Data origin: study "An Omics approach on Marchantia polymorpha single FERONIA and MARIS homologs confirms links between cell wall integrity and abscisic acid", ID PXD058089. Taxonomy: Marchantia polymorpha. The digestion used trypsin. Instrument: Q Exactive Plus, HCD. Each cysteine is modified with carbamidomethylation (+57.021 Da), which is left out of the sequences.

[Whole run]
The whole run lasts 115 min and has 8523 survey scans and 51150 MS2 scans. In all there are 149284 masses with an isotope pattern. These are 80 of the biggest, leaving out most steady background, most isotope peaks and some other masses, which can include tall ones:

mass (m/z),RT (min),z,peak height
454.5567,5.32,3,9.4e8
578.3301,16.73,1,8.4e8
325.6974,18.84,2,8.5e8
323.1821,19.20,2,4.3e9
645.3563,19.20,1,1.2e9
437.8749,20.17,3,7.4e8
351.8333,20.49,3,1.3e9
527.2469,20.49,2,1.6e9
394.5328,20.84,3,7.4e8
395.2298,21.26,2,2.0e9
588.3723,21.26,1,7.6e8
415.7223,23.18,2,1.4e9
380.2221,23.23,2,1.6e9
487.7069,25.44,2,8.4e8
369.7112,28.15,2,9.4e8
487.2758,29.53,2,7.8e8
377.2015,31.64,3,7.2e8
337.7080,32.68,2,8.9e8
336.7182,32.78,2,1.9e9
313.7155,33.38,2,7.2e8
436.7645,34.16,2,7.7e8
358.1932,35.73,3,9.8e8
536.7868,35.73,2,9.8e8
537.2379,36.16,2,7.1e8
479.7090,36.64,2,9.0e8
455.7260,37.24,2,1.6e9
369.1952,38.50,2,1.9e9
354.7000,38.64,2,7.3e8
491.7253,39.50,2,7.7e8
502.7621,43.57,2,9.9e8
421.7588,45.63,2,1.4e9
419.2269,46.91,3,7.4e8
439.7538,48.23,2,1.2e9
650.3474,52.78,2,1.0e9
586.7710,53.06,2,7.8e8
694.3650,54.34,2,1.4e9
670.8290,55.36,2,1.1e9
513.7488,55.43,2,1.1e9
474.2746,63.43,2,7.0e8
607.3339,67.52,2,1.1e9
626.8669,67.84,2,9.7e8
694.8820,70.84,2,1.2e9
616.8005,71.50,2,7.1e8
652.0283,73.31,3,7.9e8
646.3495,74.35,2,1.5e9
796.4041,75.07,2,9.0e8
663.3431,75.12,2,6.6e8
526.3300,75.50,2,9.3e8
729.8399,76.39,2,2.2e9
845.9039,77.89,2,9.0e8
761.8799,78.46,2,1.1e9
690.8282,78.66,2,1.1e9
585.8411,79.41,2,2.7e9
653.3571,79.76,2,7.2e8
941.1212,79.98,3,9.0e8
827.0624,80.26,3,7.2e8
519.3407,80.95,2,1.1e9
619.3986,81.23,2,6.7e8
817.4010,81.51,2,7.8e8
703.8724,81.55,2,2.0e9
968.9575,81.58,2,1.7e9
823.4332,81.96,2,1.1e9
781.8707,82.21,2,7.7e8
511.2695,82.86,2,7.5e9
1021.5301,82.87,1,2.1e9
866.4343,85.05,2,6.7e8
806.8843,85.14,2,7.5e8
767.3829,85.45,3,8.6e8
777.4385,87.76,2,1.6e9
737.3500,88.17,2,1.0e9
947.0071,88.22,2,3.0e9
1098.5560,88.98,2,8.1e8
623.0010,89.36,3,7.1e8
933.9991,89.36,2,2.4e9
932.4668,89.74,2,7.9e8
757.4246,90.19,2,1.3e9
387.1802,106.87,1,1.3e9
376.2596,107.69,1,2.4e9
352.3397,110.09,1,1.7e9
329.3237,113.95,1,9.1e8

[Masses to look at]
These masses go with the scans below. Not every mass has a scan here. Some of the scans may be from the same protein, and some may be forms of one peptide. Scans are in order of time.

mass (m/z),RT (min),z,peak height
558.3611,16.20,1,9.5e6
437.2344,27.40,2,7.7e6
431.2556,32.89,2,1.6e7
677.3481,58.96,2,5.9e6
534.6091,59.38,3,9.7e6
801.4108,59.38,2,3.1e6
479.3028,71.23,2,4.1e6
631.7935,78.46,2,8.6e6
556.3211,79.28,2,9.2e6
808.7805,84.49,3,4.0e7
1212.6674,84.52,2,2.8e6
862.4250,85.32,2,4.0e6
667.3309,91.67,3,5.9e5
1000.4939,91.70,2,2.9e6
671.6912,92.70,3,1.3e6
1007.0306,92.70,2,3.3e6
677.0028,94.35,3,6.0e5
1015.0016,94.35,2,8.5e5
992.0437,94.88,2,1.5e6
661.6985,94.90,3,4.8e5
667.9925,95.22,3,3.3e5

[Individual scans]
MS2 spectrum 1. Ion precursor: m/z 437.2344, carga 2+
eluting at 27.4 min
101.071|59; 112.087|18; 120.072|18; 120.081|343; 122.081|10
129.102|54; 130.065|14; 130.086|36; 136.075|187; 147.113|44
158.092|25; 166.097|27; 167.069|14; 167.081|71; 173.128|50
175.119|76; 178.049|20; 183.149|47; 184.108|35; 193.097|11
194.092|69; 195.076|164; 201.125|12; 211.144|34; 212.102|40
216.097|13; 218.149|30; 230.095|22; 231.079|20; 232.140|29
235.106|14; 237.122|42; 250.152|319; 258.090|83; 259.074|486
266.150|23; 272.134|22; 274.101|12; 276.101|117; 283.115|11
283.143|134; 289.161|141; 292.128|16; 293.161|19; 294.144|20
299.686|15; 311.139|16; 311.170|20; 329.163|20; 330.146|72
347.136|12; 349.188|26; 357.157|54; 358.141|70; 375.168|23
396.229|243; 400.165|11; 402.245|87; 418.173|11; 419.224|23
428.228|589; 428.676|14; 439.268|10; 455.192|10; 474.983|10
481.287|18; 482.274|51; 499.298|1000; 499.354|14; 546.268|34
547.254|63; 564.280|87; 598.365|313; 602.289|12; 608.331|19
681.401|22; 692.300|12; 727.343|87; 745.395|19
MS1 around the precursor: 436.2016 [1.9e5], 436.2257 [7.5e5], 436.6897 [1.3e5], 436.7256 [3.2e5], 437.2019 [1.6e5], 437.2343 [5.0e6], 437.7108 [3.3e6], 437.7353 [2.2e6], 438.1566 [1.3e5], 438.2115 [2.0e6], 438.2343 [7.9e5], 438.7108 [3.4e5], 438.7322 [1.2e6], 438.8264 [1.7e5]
Suggested sequence: QM[Oxidation]VPLGGR [confident]
Protein: Gamma carbonic anhydrase-like 1, mitochondrial (Mp_1g08730, A0AAF6AN16)
Peak annotations: 499.298: y5, 428.228: p-H2O(2+), 259.074: b2-NH3, 250.152: y5(2+), 598.365: y6, 289.161: y3, 276.101: b2, 402.245: y4, 258.090: b2-H2O, 175.119: y1, 358.141: b3-NH3, 101.071: a1, 357.157: b3-H2O, 482.274: y5-NH3, 183.149: int PL-CO, 212.102: b2-CH4SO, 211.144: int PL, 232.140: y2, 158.092: y1-NH3, 375.168: b3, 272.134: y3-NH3, 681.401: y7-CH4SO, 311.170: b3-CH4SO, 745.395: y7, 112.087: imm. R-NH3, 299.686: y6(2+), 455.192: b4-NH3

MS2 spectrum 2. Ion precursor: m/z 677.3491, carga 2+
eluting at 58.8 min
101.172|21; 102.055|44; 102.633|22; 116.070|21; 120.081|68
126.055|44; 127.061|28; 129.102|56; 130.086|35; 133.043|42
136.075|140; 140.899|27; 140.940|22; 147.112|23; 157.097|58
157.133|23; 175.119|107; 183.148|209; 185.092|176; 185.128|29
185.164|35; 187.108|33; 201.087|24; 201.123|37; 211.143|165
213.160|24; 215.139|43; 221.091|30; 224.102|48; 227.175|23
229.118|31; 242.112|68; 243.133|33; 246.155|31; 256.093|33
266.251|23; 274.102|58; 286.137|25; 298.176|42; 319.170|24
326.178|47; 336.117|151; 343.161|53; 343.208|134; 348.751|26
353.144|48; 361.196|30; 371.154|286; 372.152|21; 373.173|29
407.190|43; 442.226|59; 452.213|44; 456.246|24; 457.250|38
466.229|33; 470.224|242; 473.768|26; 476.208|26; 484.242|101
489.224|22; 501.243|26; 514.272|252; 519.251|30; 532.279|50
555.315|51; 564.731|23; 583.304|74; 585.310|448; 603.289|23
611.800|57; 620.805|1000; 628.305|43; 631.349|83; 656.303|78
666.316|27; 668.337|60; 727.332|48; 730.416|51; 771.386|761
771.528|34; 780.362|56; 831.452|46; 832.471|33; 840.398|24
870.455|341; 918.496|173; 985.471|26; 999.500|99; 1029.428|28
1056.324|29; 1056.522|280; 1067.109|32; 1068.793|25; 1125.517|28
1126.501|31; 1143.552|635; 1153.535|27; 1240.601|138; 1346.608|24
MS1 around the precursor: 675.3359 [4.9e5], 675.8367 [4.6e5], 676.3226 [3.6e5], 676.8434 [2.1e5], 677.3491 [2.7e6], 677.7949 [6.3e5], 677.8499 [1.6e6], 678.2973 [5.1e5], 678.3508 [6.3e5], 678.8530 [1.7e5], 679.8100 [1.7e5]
Suggested sequence: IPSGEVWAGNPAR [confident]
Protein: Gamma carbonic anhydrase-like 1, mitochondrial (Mp_1g08730, A0AAF6AN16)
Peak annotations: 620.805: y12(2+), 771.386: y7, 1143.552: y11, 585.310: y6, 870.455: y8, 371.154: int PSGE, 1056.522: y10, 514.272: y5, 470.224: int PSGEV, 183.148: a2, 185.092: int PS, 211.143: b2, 1240.601: y12, 343.208: y3, 175.119: y1, 484.242: b5, 999.500: y9, 656.303: int PSGEVW, 583.304: b6, 242.112: int PSG, 668.337: p-H2O(2+), 157.097: int PS-CO, 274.102: int SGE, 611.800: y12-H2O(2+), 555.315: a6, 224.102: int PSG-H2O, 326.178: y3-NH3, 102.055: imm. E, 298.176: b3, 457.250: y4, 201.123: int EV-CO, 466.229: b5-H2O, 256.093: int SGE-H2O, 229.118: int EV, 246.155: y2, 373.173: int SGEV, 286.137: int GEV, 456.246: a5

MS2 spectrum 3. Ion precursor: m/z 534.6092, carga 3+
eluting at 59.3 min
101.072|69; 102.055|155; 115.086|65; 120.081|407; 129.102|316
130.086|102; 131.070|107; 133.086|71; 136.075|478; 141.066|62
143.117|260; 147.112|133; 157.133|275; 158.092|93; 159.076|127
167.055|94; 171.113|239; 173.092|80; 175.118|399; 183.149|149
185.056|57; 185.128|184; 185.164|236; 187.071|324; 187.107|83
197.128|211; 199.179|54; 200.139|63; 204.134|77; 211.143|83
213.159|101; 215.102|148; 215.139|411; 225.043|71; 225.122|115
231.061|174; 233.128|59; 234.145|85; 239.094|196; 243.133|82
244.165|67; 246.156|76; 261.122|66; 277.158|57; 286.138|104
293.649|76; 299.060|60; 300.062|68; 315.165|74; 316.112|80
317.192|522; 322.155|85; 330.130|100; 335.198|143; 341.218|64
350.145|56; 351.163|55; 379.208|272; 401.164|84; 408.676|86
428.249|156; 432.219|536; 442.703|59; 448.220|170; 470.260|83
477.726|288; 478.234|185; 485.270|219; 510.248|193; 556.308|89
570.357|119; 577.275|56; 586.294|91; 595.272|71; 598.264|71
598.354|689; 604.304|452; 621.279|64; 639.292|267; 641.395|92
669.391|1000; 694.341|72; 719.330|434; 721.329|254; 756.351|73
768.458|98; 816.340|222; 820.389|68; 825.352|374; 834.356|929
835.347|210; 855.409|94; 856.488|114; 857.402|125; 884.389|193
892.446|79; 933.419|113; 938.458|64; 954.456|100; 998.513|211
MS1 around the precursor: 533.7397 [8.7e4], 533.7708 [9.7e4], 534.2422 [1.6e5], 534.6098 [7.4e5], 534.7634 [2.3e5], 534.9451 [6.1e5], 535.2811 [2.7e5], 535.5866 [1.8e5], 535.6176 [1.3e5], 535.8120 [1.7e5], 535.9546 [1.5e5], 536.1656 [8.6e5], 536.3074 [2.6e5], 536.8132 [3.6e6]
Suggested sequence: KADIGIAVDDATDAAR [confident]
Protein: a variant or close relative of Plasma membrane ATPase (AXG93_3856s1110, A0A176VXJ0)
Peak annotations: 669.391: b7, 834.356: y8, 598.354: b6, 432.219: y4, 317.192: y3, 604.304: y6, 719.330: y7, 175.118: y1, 816.340: y8-H2O, 485.270: b5, 998.513: b10, 428.249: b4, 335.198: b7(2+), 570.357: a6, 933.419: y9, 286.138: int DIG, 330.130: int VDD, 768.458: b8, 158.092: y1-NH3, 641.395: a7, 586.294: y6-H2O, 408.676: y8-H2O(2+), 401.164: int AVDD, 293.649: y6-H2O(2+), 246.156: y2, 315.165: b3, 341.218: int GIAV, 200.139: b2, 351.163: y7-H2O(2+)

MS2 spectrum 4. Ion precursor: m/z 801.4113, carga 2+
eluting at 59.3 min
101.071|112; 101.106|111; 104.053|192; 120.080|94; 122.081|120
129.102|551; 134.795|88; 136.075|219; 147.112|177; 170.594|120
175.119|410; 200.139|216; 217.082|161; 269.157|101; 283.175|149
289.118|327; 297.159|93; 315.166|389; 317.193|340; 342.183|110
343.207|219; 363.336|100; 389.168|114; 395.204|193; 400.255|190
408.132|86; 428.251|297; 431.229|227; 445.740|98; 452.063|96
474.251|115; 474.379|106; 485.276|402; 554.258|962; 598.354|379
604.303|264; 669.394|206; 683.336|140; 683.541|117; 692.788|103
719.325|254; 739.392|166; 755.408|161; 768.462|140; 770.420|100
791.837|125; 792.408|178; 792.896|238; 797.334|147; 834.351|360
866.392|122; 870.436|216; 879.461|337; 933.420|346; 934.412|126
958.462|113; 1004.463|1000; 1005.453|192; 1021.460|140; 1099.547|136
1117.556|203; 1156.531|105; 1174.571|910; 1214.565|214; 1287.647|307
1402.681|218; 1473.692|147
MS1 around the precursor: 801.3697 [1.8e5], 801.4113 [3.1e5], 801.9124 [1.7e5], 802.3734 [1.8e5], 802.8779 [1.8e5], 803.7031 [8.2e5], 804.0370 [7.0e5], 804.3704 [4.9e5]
Same neutral mass as scan 3, in a different charge state and at about the same time. Recurring here: scan 3's b7, b8, y1, y3, y6, y7, y8 and y9.
Suggested sequence: KADIGIAVDDATDAAR [confident]
Protein: a variant or close relative of Plasma membrane ATPase (AXG93_3856s1110, A0A176VXJ0)
Peak annotations: 1004.463: y10, 1174.571: y12, 175.119: y1, 485.276: b5, 315.166: b3, 598.354: b6, 834.351: y8, 933.420: y9, 317.193: y3, 1287.647: y13, 428.251: b4, 604.303: y6, 719.325: y7, 792.896: p-NH3(2+), 1402.681: y14, 200.139: b2, 669.394: b7, 1117.556: y11, 400.255: a4, 792.408: p-H2O(2+), 217.082: int TD, 768.462: b8, 1099.547: y11-H2O, 101.106: a1, 297.159: b3-H2O

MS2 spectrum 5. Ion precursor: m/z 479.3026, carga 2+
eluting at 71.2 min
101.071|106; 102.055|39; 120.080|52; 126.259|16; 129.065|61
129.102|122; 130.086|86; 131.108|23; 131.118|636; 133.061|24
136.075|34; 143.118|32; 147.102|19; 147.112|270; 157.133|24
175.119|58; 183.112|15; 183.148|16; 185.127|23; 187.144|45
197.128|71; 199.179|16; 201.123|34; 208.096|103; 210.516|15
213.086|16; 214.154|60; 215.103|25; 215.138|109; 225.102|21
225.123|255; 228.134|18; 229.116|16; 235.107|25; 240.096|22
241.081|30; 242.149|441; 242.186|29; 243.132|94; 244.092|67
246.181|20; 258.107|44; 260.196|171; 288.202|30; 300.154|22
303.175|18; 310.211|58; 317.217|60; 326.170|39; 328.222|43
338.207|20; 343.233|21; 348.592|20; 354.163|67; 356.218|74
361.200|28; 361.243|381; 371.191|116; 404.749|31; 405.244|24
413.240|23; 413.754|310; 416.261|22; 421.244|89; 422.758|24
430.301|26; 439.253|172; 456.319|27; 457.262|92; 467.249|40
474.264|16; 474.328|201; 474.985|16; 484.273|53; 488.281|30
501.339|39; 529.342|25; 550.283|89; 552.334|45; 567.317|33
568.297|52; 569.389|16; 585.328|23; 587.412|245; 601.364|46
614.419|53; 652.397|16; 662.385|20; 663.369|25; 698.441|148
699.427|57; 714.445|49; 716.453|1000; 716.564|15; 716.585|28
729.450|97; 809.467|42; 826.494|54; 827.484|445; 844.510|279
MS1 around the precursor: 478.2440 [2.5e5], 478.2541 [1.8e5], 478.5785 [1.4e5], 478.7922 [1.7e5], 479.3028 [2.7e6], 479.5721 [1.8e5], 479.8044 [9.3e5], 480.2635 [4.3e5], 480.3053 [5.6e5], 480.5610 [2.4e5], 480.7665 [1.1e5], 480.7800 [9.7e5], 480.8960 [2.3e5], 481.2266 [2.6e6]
Suggested sequence: LQELLTLK [confident]
Protein: a variant or close relative of Plasma membrane ATPase (AXG93_3856s1110, A0A176VXJ0)
Peak annotations: 716.453: y6, 827.484: y7-NH3, 242.149: b2, 361.243: y3, 413.754: y7-H2O(2+), 844.510: y7, 147.112: y1, 225.123: b2-NH3, 587.412: y5, 474.328: y4, 260.196: y2, 698.441: y6-H2O, 129.102: y1-H2O, 371.191: b3, 215.138: int LT, 101.071: imm. Q, 243.132: int EL, 457.262: int ELLT, 130.086: y1-NH3, 356.218: int ELL, 197.128: int LT-H2O, 354.163: b3-NH3, 214.154: a2, 310.211: int LLT-H2O, 699.427: y6-NH3, 826.494: y7-H2O, 484.273: b4, 187.144: int LT-CO, 258.107: int QE, 328.222: int LLT, 467.249: b4-NH3, 102.055: imm. E, 242.186: y2-H2O, 456.319: y4-H2O, 422.758: y7(2+), 240.096: int QE-H2O, 343.233: y3-H2O, 338.207: int ELL-H2O

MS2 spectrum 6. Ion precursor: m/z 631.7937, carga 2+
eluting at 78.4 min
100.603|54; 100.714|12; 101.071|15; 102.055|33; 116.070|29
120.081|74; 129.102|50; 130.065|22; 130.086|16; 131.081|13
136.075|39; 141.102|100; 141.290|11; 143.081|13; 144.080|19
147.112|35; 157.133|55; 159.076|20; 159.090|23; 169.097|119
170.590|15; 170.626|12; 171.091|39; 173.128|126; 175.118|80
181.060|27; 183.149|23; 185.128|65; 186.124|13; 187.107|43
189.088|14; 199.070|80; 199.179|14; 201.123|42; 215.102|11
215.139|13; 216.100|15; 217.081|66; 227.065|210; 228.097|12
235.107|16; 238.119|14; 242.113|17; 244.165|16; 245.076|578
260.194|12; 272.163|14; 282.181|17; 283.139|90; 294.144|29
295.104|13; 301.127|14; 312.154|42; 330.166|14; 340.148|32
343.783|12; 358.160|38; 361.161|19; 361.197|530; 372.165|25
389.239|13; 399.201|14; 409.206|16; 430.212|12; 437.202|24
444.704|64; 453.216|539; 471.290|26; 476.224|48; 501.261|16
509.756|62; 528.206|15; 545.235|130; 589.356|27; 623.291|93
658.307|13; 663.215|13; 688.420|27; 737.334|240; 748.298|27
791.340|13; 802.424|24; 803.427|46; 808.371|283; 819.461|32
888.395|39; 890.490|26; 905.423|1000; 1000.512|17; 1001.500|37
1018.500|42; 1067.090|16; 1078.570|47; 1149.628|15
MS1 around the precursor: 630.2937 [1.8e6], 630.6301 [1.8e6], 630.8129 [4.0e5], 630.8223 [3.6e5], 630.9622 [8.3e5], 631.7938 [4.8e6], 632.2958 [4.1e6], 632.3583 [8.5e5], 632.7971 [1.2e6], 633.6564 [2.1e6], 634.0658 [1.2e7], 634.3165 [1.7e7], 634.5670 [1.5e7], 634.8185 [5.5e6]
Suggested sequence: EDLPANFDWR [confident]
Protein: Uncharacterized protein (AXG93_1593s1690, A0A176WM34)
Peak annotations: 905.423: y7, 245.076: b2, 453.216: y7(2+), 361.197: y2, 808.371: y6, 737.334: y5, 227.065: b2-H2O, 545.235: int PANFD, 169.097: int PA, 141.102: int PA-CO, 623.291: y4, 283.139: int PAN, 175.118: y1, 120.081: imm. F, 217.081: a2, 444.704: y7-NH3(2+), 509.756: y8(2+), 476.224: y3, 1018.500: y8, 888.395: y7-NH3, 358.160: b3, 102.055: a1, 340.148: b3-H2O, 437.202: b4-H2O, 159.090: imm. W, 282.181: int LPA, 330.166: a3, 791.340: y6-NH3

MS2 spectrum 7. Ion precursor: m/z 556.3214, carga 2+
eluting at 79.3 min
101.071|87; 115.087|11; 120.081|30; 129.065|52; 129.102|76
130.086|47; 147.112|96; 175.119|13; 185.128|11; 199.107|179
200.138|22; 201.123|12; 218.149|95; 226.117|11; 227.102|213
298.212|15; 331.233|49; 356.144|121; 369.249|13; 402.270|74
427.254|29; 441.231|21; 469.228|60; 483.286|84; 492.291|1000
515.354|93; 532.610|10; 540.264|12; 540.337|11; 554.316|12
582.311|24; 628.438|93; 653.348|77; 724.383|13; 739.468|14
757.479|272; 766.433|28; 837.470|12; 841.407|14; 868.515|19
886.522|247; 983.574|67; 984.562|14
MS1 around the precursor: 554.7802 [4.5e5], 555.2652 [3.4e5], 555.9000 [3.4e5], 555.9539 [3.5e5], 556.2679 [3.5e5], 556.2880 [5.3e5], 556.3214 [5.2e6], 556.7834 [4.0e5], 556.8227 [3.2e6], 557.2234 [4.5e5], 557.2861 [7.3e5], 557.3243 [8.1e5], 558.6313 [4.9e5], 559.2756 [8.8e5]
Suggested sequence: GAPEEILALAK [confident]
Protein: a variant or close relative of Plasma membrane ATPase (AXG93_3856s1110, A0A176VXJ0)
Peak annotations: 492.291: y9(2+), 757.479: y7, 886.522: y8, 227.102: int PE, 199.107: int PE-CO, 356.144: int PEE, 147.112: y1, 218.149: y2, 628.438: y6, 515.354: y5, 101.071: a2, 483.286: y9-H2O(2+), 653.348: int PEEILA, 129.102: y1-H2O, 402.270: y4, 983.574: y9, 469.228: int PEEI, 129.065: b2, 331.233: y3, 130.086: y1-NH3, 427.254: int EILA, 582.311: int PEEIL, 200.138: y2-H2O, 868.515: y8-H2O, 298.212: int ILA, 739.468: y7-H2O, 369.249: int LALA, 201.123: y2-NH3, 226.117: b3, 185.128: int LA

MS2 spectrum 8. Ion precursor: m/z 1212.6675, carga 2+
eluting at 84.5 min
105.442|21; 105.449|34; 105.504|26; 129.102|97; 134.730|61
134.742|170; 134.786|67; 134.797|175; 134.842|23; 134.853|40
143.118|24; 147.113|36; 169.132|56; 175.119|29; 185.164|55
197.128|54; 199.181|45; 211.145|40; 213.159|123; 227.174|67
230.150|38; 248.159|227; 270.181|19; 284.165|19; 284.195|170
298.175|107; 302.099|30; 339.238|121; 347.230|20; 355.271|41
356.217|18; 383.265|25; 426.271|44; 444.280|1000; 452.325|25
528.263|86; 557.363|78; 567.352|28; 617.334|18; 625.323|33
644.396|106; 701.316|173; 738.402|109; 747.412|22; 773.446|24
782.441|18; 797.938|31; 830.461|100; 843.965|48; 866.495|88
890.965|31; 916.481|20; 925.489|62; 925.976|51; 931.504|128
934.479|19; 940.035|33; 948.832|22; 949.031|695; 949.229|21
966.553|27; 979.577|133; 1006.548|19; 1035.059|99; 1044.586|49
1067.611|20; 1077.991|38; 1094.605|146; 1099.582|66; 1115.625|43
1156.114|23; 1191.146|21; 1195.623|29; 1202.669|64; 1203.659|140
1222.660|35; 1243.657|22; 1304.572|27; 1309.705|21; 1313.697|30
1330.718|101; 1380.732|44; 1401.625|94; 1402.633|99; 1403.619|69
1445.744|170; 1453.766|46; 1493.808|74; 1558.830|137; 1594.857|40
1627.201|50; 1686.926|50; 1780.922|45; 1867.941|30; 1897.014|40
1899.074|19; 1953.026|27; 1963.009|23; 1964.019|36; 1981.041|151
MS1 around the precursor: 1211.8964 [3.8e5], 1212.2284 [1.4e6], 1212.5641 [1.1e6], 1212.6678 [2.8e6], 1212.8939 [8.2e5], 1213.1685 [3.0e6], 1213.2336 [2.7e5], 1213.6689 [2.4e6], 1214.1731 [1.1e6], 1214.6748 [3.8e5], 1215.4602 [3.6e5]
Suggested sequence: LLEGDPLKIDQSALTGESLPVTK [confident]
Protein: Plasma membrane ATPase (AXG93_3856s1110, A0A176VXJ0)
Peak annotations: 444.280: y4, 949.031: y18(2+), 248.159: y2, 1445.744: y14, 1981.041: b19, 1094.605: b10, 1203.659: p-H2O(2+), 1558.830: y15, 979.577: b9, 931.504: y9, 339.238: int PLK, 738.402: b7, 298.175: int SLP, 644.396: y6, 1330.718: y13, 830.461: y8, 1035.059: y20(2+), 129.102: y1-H2O, 866.495: b8, 528.263: b5, 557.363: y5, 1493.808: b14, 227.174: b2, 1099.582: y21(2+), 1202.669: y12, 925.489: b18-H2O(2+), 169.132: int PV-CO, 197.128: int PV, 925.976: b18-NH3(2+), 1686.926: y16, 1044.586: y10, 843.965: y16(2+), 1780.922: b17, 199.181: a2, 426.271: y4-H2O, 1380.732: b13, 1115.625: y11, 355.271: int LKI, 1594.857: b15, 211.145: int PL, 230.150: y2-H2O, 1964.019: b19-NH3, 147.113: y1, 1222.660: b11, 625.323: b6, 940.035: y18-H2O(2+), 890.965: b17(2+), 797.938: b15(2+), 1867.941: b18, 302.099: int EGD, 1313.697: y13-NH3, 567.352: int PLKID, 452.325: int PLKI, 773.446: y7, 1963.009: b19-H2O, 1156.114: y22(2+), 747.412: b14(2+), 1309.705: b12, 347.230: y3, 934.479: b18(2+), 1006.548: y19(2+), 356.217: b3

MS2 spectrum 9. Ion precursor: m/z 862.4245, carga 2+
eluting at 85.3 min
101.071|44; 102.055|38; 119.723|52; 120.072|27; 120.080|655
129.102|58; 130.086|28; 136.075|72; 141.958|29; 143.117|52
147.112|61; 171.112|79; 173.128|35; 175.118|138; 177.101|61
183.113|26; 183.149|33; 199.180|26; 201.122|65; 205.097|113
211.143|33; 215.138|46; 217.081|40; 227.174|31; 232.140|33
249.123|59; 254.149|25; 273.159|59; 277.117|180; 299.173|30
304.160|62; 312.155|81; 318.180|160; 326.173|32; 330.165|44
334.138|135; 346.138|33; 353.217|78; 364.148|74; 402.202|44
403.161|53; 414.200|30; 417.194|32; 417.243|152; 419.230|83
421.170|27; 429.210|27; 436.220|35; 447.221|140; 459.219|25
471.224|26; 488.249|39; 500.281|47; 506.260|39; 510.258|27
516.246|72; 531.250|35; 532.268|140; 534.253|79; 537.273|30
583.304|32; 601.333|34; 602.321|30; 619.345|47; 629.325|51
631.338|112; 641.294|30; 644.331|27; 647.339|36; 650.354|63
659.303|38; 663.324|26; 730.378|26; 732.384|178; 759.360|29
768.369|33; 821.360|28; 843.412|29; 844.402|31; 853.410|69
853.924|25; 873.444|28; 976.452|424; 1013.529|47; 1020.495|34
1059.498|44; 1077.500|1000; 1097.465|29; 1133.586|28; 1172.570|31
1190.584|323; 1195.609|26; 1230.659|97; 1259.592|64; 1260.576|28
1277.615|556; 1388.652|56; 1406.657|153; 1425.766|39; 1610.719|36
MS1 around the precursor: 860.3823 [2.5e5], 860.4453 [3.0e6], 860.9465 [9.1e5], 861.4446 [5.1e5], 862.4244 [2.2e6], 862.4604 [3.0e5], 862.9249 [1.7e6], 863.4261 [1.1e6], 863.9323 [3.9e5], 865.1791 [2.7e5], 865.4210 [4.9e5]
Suggested sequence: LGFESLTDETVDLER [confident]
Protein: Plasma membrane ATPase (AXG93_3856s1110, A0A176VXJ0)
Peak annotations: 1077.500: y9, 120.080: imm. F, 1277.615: y11, 976.452: y8, 1190.584: y10, 277.117: int FE, 732.384: y6, 318.180: b3, 1406.657: y12, 417.243: y3, 532.268: y4, 447.221: b4, 175.118: y1, 334.138: int GFE, 205.097: int GF, 631.338: y5, 312.155: int ESL-H2O, 534.253: b5, 171.112: b2, 364.148: int FES, 516.246: b5-H2O, 853.410: p-H2O(2+), 201.122: int SL, 304.160: y2, 177.101: int GF-CO, 249.123: int FE-CO, 1388.652: y12-H2O, 143.117: a2, 629.325: b6-H2O, 619.345: a6, 215.138: int LT, 1059.498: y9-H2O, 330.165: int ESL, 217.081: int ES, 506.260: a5, 102.055: imm. E, 647.339: b6, 173.128: int SL-CO, 346.138: int FES-H2O, 417.194: int SLTD, 1172.570: y10-H2O, 844.402: y7-NH3, 843.412: y7-H2O, 421.170: int GFES, 429.210: b4-H2O, 183.113: int SL-H2O, 730.378: b7-H2O

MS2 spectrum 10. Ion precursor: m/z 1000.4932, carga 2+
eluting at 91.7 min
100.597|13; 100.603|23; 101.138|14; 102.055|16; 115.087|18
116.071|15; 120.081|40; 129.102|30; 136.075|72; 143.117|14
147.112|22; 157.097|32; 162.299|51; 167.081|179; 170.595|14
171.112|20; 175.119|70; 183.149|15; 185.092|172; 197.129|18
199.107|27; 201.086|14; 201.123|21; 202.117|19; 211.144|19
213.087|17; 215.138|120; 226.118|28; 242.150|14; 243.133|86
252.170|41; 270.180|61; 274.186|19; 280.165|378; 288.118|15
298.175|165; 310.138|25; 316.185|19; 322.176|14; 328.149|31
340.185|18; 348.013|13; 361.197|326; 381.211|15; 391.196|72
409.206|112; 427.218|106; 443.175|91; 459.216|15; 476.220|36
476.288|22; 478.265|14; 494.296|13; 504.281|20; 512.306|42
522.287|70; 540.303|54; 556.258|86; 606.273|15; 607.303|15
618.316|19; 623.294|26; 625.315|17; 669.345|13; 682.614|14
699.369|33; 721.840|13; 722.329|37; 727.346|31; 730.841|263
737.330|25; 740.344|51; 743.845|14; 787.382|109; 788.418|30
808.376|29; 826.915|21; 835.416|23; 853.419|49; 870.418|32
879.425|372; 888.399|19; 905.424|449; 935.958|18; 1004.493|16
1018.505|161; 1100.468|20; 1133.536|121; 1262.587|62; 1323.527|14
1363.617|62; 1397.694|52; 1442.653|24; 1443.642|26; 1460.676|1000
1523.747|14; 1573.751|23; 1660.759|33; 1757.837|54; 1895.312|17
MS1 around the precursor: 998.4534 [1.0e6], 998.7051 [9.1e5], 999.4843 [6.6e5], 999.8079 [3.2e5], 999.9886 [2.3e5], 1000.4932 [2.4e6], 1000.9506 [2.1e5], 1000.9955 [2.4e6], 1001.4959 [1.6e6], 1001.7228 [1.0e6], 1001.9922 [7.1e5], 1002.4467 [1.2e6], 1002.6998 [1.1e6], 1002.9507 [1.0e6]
Compared with scan 6, the neutral mass is about 737.40 Da heavier. Shared peaks include that scan's y1, y2, y3, y4, y5, y6, y7 and y8.
Suggested sequence: EIPSLPTEDLPANFDWR [confident]
Protein: Uncharacterized protein (AXG93_1593s1690, A0A176WM34)
Peak annotations: 1460.676: y12, 905.424: y7, 280.165: int IPS-H2O, 879.425: y15(2+), 361.197: y2, 730.841: y12(2+), 167.081: int PS-H2O, 185.092: int PS, 298.175: int IPS, 1018.505: y8, 1133.536: y9, 215.138: a2, 409.206: b4-H2O, 787.382: y13(2+), 427.218: b4, 443.175: int PTED, 556.258: int PTEDL, 243.133: b2, 175.119: y1, 522.287: b5-H2O, 1262.587: y10, 1363.617: y11, 540.303: b5, 1757.837: y15, 512.306: a5, 120.081: imm. F, 722.329: y12-NH3(2+), 476.220: y3, 870.418: y15-H2O(2+), 157.097: int PS-CO, 328.149: int PTE, 808.376: y6, 199.107: int PT, 623.294: y4, 1443.642: y12-NH3, 737.330: y5, 310.138: int PTE-H2O, 1442.653: y12-H2O, 1573.751: y13, 201.123: int SL, 171.112: int PT-CO, 211.144: int IP, 888.399: y7-NH3, 935.958: y16(2+), 340.185: b3, 625.315: int PSLPTE, 102.055: a1, 606.273: y4-NH3, 183.149: int IP-CO, 322.176: b3-H2O, 721.840: y12-H2O(2+)

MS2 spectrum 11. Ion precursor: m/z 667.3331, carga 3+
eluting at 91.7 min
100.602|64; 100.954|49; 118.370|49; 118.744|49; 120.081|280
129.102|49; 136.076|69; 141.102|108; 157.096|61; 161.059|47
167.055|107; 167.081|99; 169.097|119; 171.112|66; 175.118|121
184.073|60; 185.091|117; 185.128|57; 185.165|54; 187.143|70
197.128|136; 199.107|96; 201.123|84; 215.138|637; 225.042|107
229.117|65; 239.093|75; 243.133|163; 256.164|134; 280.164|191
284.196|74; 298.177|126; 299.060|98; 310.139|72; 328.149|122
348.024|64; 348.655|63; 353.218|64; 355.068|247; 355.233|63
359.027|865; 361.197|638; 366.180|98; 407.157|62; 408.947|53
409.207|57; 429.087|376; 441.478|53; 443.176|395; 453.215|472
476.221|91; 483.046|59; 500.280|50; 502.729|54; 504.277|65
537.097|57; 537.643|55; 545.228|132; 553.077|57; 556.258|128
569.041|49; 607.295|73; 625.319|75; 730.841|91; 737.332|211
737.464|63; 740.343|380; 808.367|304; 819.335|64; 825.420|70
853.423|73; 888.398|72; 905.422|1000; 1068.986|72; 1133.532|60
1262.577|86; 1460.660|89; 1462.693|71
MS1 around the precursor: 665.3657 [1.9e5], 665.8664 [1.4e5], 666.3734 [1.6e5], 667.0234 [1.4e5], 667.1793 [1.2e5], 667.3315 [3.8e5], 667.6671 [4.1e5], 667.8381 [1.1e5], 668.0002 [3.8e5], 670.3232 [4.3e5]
Same neutral mass as scan 10, at another charge and at about the same time. Shared peaks include that scan's y2, y3, y5, y6, y7, y9, y10 and y12(2+).
Suggested sequence: EIPSLPTEDLPANFDWR [confident]
Protein: Uncharacterized protein (AXG93_1593s1690, A0A176WM34)
Peak annotations: 905.422: y7, 361.197: y2, 215.138: a2, 453.215: y7(2+), 443.176: int PTED, 808.367: y6, 120.081: imm. F, 737.332: y5, 280.164: int IPS-H2O, 243.133: b2, 556.258: int PTEDL, 298.177: int IPS, 328.149: int PTE, 175.118: y1, 476.221: y3, 730.841: y12(2+), 1262.577: y10, 625.319: int PSLPTE, 888.398: y7-NH3, 310.139: int PTE-H2O, 1133.532: y9, 409.207: b4-H2O

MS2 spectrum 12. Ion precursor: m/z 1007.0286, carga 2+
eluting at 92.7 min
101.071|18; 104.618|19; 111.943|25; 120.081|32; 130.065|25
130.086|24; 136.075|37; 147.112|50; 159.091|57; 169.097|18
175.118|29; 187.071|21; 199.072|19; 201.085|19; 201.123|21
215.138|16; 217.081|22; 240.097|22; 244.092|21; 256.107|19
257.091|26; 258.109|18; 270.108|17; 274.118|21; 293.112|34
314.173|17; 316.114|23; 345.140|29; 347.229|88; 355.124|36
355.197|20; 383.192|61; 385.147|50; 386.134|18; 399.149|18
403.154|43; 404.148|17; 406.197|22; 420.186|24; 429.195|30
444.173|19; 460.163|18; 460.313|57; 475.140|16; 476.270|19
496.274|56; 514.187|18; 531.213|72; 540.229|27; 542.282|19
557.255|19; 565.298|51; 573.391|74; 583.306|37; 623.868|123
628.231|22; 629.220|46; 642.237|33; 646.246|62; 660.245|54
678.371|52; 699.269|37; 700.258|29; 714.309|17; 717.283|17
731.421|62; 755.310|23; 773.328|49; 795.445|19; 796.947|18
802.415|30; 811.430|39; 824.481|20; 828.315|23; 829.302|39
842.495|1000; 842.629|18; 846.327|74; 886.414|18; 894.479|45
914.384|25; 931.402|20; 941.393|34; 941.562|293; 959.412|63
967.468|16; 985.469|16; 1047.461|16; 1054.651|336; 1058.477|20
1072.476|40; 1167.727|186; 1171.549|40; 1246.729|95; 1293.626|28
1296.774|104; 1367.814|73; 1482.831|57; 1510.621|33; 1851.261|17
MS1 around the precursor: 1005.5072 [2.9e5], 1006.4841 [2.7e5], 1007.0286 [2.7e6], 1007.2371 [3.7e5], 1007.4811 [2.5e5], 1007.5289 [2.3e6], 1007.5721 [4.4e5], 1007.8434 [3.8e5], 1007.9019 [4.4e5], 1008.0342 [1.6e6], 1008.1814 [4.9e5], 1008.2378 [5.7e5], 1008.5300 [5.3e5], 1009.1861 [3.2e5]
Suggested sequence: WSEQDAEILVPGDIISIK [confident]
Protein: a variant or close relative of Plasma membrane ATPase (AXG93_3856s1110, A0A176VXJ0)
Peak annotations: 842.495: y8, 1054.651: y10, 941.562: y9, 1167.727: y11, 1296.774: y12, 347.229: y3, 846.327: b7, 573.391: y5, 1367.814: y13, 531.213: b4, 959.412: b8, 646.246: b5, 383.192: int PGDI, 460.313: y4, 1482.831: y14, 159.091: imm. W, 496.274: int PGDII, 385.147: b3-H2O, 147.112: y1, 629.220: b5-NH3, 403.154: b3, 1171.549: b10, 1072.476: b9, 829.302: b7-NH3, 699.269: b6-H2O, 583.306: int PGDIIS, 941.393: b8-H2O, 429.195: int DAEI, 345.140: int SEQ, 700.258: b6-NH3, 130.086: y1-NH3, 316.114: int DAE, 828.315: b7-H2O, 628.231: b5-H2O, 217.081: int SE, 240.097: int EQ-H2O, 274.118: b2, 201.123: int IS, 187.071: int DA, 244.092: int QD, 824.481: y8-H2O, 199.072: int SE-H2O, 444.173: int EQDA, 256.107: b2-H2O, 201.085: int AE, 460.163: int SEQD, 514.187: b4-NH3, 258.109: int EQ, 796.947: y15-H2O(2+), 101.071: imm. Q, 270.108: int PGD, 717.283: b6

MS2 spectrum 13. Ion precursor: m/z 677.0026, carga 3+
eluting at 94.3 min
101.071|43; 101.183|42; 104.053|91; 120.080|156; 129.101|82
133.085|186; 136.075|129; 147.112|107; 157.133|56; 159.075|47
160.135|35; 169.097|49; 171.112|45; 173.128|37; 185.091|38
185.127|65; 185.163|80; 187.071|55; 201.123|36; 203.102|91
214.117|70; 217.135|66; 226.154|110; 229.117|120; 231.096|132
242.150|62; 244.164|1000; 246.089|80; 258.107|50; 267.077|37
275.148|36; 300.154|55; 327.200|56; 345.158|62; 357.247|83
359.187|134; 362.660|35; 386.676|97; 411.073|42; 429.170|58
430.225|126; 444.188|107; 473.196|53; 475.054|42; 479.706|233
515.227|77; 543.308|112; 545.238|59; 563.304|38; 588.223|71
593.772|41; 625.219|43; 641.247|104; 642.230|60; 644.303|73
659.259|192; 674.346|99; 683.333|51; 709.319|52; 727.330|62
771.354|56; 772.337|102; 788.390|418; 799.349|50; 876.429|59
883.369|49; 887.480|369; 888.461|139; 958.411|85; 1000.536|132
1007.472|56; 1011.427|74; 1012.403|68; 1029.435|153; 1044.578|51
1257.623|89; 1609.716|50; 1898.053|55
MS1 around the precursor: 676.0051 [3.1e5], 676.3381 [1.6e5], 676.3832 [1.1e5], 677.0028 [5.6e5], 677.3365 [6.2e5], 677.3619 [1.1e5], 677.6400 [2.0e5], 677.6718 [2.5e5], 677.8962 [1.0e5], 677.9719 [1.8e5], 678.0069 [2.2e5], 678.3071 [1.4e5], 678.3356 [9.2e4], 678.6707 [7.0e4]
Suggested sequence: TENQDAIDAAIVNMLADPK [confident]
Protein: a variant or close relative of Plasma membrane ATPase (AXG93_3856s1110, A0A176VXJ0)
Peak annotations: 244.164: y2, 788.390: y7, 659.259: b6, 1029.435: b10, 359.187: y3, 1000.536: y9, 231.096: b2, 430.225: y4, 229.117: int ID, 543.308: y5, 226.154: y2-H2O, 147.112: y1, 641.247: b6-H2O, 772.337: b7, 674.346: y6, 203.102: a2, 104.053: imm. M, 1257.623: y12, 958.411: b9, 129.101: y1-H2O, 246.089: int NM, 1011.427: b10-H2O, 588.223: b5, 214.117: int VN, 1012.403: b10-NH3, 185.127: int AI, 345.158: int VNM, 642.230: b6-NH3, 429.170: int NQDA, 771.354: y7-NH3, 157.133: int AI-CO, 327.200: int IVN, 300.154: int DAI, 187.071: int DA, 473.196: b4, 258.107: int DAA, 159.075: int DA-CO, 101.071: imm. Q, 563.304: y11-NH3(2+), 201.123: int ID-CO

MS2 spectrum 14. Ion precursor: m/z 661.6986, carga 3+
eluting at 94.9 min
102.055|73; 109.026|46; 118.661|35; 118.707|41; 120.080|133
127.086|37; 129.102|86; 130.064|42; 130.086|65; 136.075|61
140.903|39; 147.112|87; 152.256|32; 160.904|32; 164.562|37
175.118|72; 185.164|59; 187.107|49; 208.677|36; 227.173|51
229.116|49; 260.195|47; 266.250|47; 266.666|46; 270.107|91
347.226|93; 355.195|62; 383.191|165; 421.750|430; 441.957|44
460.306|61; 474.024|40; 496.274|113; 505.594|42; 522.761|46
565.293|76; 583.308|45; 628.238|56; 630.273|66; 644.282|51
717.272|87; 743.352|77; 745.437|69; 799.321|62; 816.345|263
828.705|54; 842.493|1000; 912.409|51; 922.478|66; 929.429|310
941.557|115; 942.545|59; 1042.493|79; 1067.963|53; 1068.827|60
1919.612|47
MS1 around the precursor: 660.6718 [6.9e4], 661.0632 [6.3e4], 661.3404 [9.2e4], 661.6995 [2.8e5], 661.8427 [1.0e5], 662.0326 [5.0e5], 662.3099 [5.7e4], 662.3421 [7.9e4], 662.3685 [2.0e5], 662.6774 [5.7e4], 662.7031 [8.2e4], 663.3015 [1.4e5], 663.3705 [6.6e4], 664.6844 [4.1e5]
Suggested sequence: WSEQDAVILVPGDIISIK [confident]
Protein: Plasma membrane ATPase (AXG93_3856s1110, A0A176VXJ0)
Peak annotations: 842.493: y8, 421.750: y8(2+), 929.429: b8, 816.345: b7, 383.191: int PGDI, 941.557: y9, 496.274: int PGDII, 347.226: y3, 270.107: int PGD, 147.112: y1, 717.272: b6, 129.102: y1-H2O, 102.055: imm. E, 745.437: y7, 130.086: y1-NH3, 799.321: b7-NH3, 460.306: y4, 628.238: b5-H2O, 912.409: b8-NH3, 227.173: int IL, 229.116: int DI, 260.195: y2, 583.308: int PGDIIS

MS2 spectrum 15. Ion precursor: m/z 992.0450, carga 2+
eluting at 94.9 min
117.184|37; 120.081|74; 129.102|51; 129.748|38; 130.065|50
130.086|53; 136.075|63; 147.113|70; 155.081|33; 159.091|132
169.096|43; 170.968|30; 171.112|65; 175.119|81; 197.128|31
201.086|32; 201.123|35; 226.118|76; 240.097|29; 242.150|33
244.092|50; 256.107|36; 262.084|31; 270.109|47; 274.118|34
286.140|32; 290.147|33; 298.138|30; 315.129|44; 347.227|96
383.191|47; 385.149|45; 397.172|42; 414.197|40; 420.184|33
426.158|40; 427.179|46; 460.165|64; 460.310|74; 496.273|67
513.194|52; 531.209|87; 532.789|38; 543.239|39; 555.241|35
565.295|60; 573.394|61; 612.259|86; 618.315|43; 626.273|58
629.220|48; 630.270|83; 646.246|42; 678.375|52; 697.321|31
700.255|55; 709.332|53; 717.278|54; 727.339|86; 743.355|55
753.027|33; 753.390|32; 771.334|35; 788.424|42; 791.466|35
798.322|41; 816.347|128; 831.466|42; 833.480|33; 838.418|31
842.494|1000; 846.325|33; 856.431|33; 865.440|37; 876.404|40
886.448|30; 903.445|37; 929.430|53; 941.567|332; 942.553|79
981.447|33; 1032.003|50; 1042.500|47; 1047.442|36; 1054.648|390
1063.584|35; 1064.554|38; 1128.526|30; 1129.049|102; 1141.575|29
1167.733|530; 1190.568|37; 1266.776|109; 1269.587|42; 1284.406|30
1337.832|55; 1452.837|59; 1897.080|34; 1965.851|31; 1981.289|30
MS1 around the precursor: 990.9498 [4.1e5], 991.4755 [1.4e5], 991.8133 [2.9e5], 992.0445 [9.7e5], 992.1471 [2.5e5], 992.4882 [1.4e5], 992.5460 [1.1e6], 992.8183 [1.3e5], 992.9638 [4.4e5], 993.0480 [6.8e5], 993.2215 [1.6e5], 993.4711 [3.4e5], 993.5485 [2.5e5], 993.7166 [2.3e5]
The same neutral mass as scan 14, at another charge and at about the same time. Recurring here: scan 14's b6, b7, b8, y1, y3, y4, y8 and y9.
Suggested sequence: WSEQDAVILVPGDIISIK [confident]
Protein: Plasma membrane ATPase (AXG93_3856s1110, A0A176VXJ0)
Peak annotations: 842.494: y8, 1167.733: y11, 1054.648: y10, 941.567: y9, 159.091: imm. W, 816.347: b7, 1266.776: y12, 347.227: y3, 531.209: b4, 460.310: y4, 147.113: y1, 496.273: int PGDII, 171.112: int AV, 460.165: int SEQD, 573.394: y5, 1452.837: y14, 700.255: b6-NH3, 1337.832: y13, 717.278: b6, 929.430: b8, 130.086: y1-NH3, 129.102: y1-H2O, 244.092: int QD, 629.220: b5-NH3, 270.109: int PGD, 383.191: int PGDI, 1042.500: b9, 385.149: b3-H2O, 315.129: int QDA, 646.246: b5, 798.322: b7-H2O, 414.197: int QDAV, 256.107: b2-H2O, 201.123: int IS, 274.118: b2, 155.081: int PG, 286.140: int DAV, 197.128: int VP, 1141.575: b10

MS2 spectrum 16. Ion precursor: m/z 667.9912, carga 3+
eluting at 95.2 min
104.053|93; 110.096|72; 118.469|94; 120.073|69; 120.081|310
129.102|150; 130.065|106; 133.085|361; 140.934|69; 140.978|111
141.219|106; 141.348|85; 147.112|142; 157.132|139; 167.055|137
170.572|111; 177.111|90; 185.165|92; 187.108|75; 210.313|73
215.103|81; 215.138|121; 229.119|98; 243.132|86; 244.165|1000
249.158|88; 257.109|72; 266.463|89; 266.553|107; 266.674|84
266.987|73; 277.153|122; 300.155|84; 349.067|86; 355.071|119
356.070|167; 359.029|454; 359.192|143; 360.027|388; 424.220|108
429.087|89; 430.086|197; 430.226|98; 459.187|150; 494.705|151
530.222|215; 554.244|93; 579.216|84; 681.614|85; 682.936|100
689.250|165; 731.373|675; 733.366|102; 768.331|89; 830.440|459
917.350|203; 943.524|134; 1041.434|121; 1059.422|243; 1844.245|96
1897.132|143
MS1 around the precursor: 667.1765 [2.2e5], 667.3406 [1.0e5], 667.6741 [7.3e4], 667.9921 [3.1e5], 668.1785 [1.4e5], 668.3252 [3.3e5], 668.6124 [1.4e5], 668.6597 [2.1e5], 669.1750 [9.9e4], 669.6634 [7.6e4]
Suggested sequence: MENQDAIDAAIVGMLADPK [confident]
Protein: a variant or close relative of Plasma membrane ATPase (AXG93_3856s1110, A0A176VXJ0)
Peak annotations: 244.165: y2, 731.373: y7, 830.440: y8, 1059.422: b10, 917.350: b8, 689.250: b6, 129.102: y1-H2O, 359.192: y3, 147.112: y1, 943.524: y9, 1041.434: b10-H2O, 430.226: y4, 104.053: imm. M, 300.155: int DAI

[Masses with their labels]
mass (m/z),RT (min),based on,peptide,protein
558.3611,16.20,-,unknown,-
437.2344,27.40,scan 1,QM[Oxidation]VPLGGR,"Gamma carbonic anhydrase-like 1, mitochondrial (A0AAF6AN16)"
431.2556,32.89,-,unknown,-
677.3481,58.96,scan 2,IPSGEVWAGNPAR,"Gamma carbonic anhydrase-like 1, mitochondrial (A0AAF6AN16)"
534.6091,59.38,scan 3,KADIGIAVDDATDAAR,a variant or close relative of Plasma membrane ATPase (A0A176VXJ0)
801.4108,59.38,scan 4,KADIGIAVDDATDAAR,a variant or close relative of Plasma membrane ATPase (A0A176VXJ0)
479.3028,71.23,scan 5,LQELLTLK,a variant or close relative of Plasma membrane ATPase (A0A176VXJ0)
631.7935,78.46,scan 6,EDLPANFDWR,Uncharacterized protein (A0A176WM34)
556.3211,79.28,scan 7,GAPEEILALAK,a variant or close relative of Plasma membrane ATPase (A0A176VXJ0)
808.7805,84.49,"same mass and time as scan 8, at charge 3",LLEGDPLKIDQSALTGESLPVTK,Plasma membrane ATPase (A0A176VXJ0)
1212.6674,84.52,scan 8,LLEGDPLKIDQSALTGESLPVTK,Plasma membrane ATPase (A0A176VXJ0)
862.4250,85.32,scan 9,LGFESLTDETVDLER,Plasma membrane ATPase (A0A176VXJ0)
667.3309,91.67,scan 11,EIPSLPTEDLPANFDWR,Uncharacterized protein (A0A176WM34)
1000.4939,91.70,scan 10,EIPSLPTEDLPANFDWR,Uncharacterized protein (A0A176WM34)
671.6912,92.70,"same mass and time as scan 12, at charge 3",WSEQDAEILVPGDIISIK,a variant or close relative of Plasma membrane ATPase (A0A176VXJ0)
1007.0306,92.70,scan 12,WSEQDAEILVPGDIISIK,a variant or close relative of Plasma membrane ATPase (A0A176VXJ0)
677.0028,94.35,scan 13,TENQDAIDAAIVNMLADPK,a variant or close relative of Plasma membrane ATPase (A0A176VXJ0)
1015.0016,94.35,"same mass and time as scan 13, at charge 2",TENQDAIDAAIVNMLADPK,a variant or close relative of Plasma membrane ATPase (A0A176VXJ0)
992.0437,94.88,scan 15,WSEQDAVILVPGDIISIK,Plasma membrane ATPase (A0A176VXJ0)
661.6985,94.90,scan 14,WSEQDAVILVPGDIISIK,Plasma membrane ATPase (A0A176VXJ0)
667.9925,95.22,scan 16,MENQDAIDAAIVGMLADPK,a variant or close relative of Plasma membrane ATPase (A0A176VXJ0)

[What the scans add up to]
- Scans 1 and 2: 2 peptides of Gamma carbonic anhydrase-like 1, mitochondrial (Mp_1g08730, A0AAF6AN16). These scans cover residues 74-81 and 205-217 of its 269 residues.
- Scans 3, 4, 5, 7, 8, 9, 12, 13, 14, 15 and 16: 9 peptides of Plasma membrane ATPase (AXG93_3856s1110, A0A176VXJ0) or of its close relatives.
- Scans 6, 10 and 11: 2 peptides of Uncharacterized protein (AXG93_1593s1690, A0A176WM34). These scans cover residues 149-165 of its 389 residues.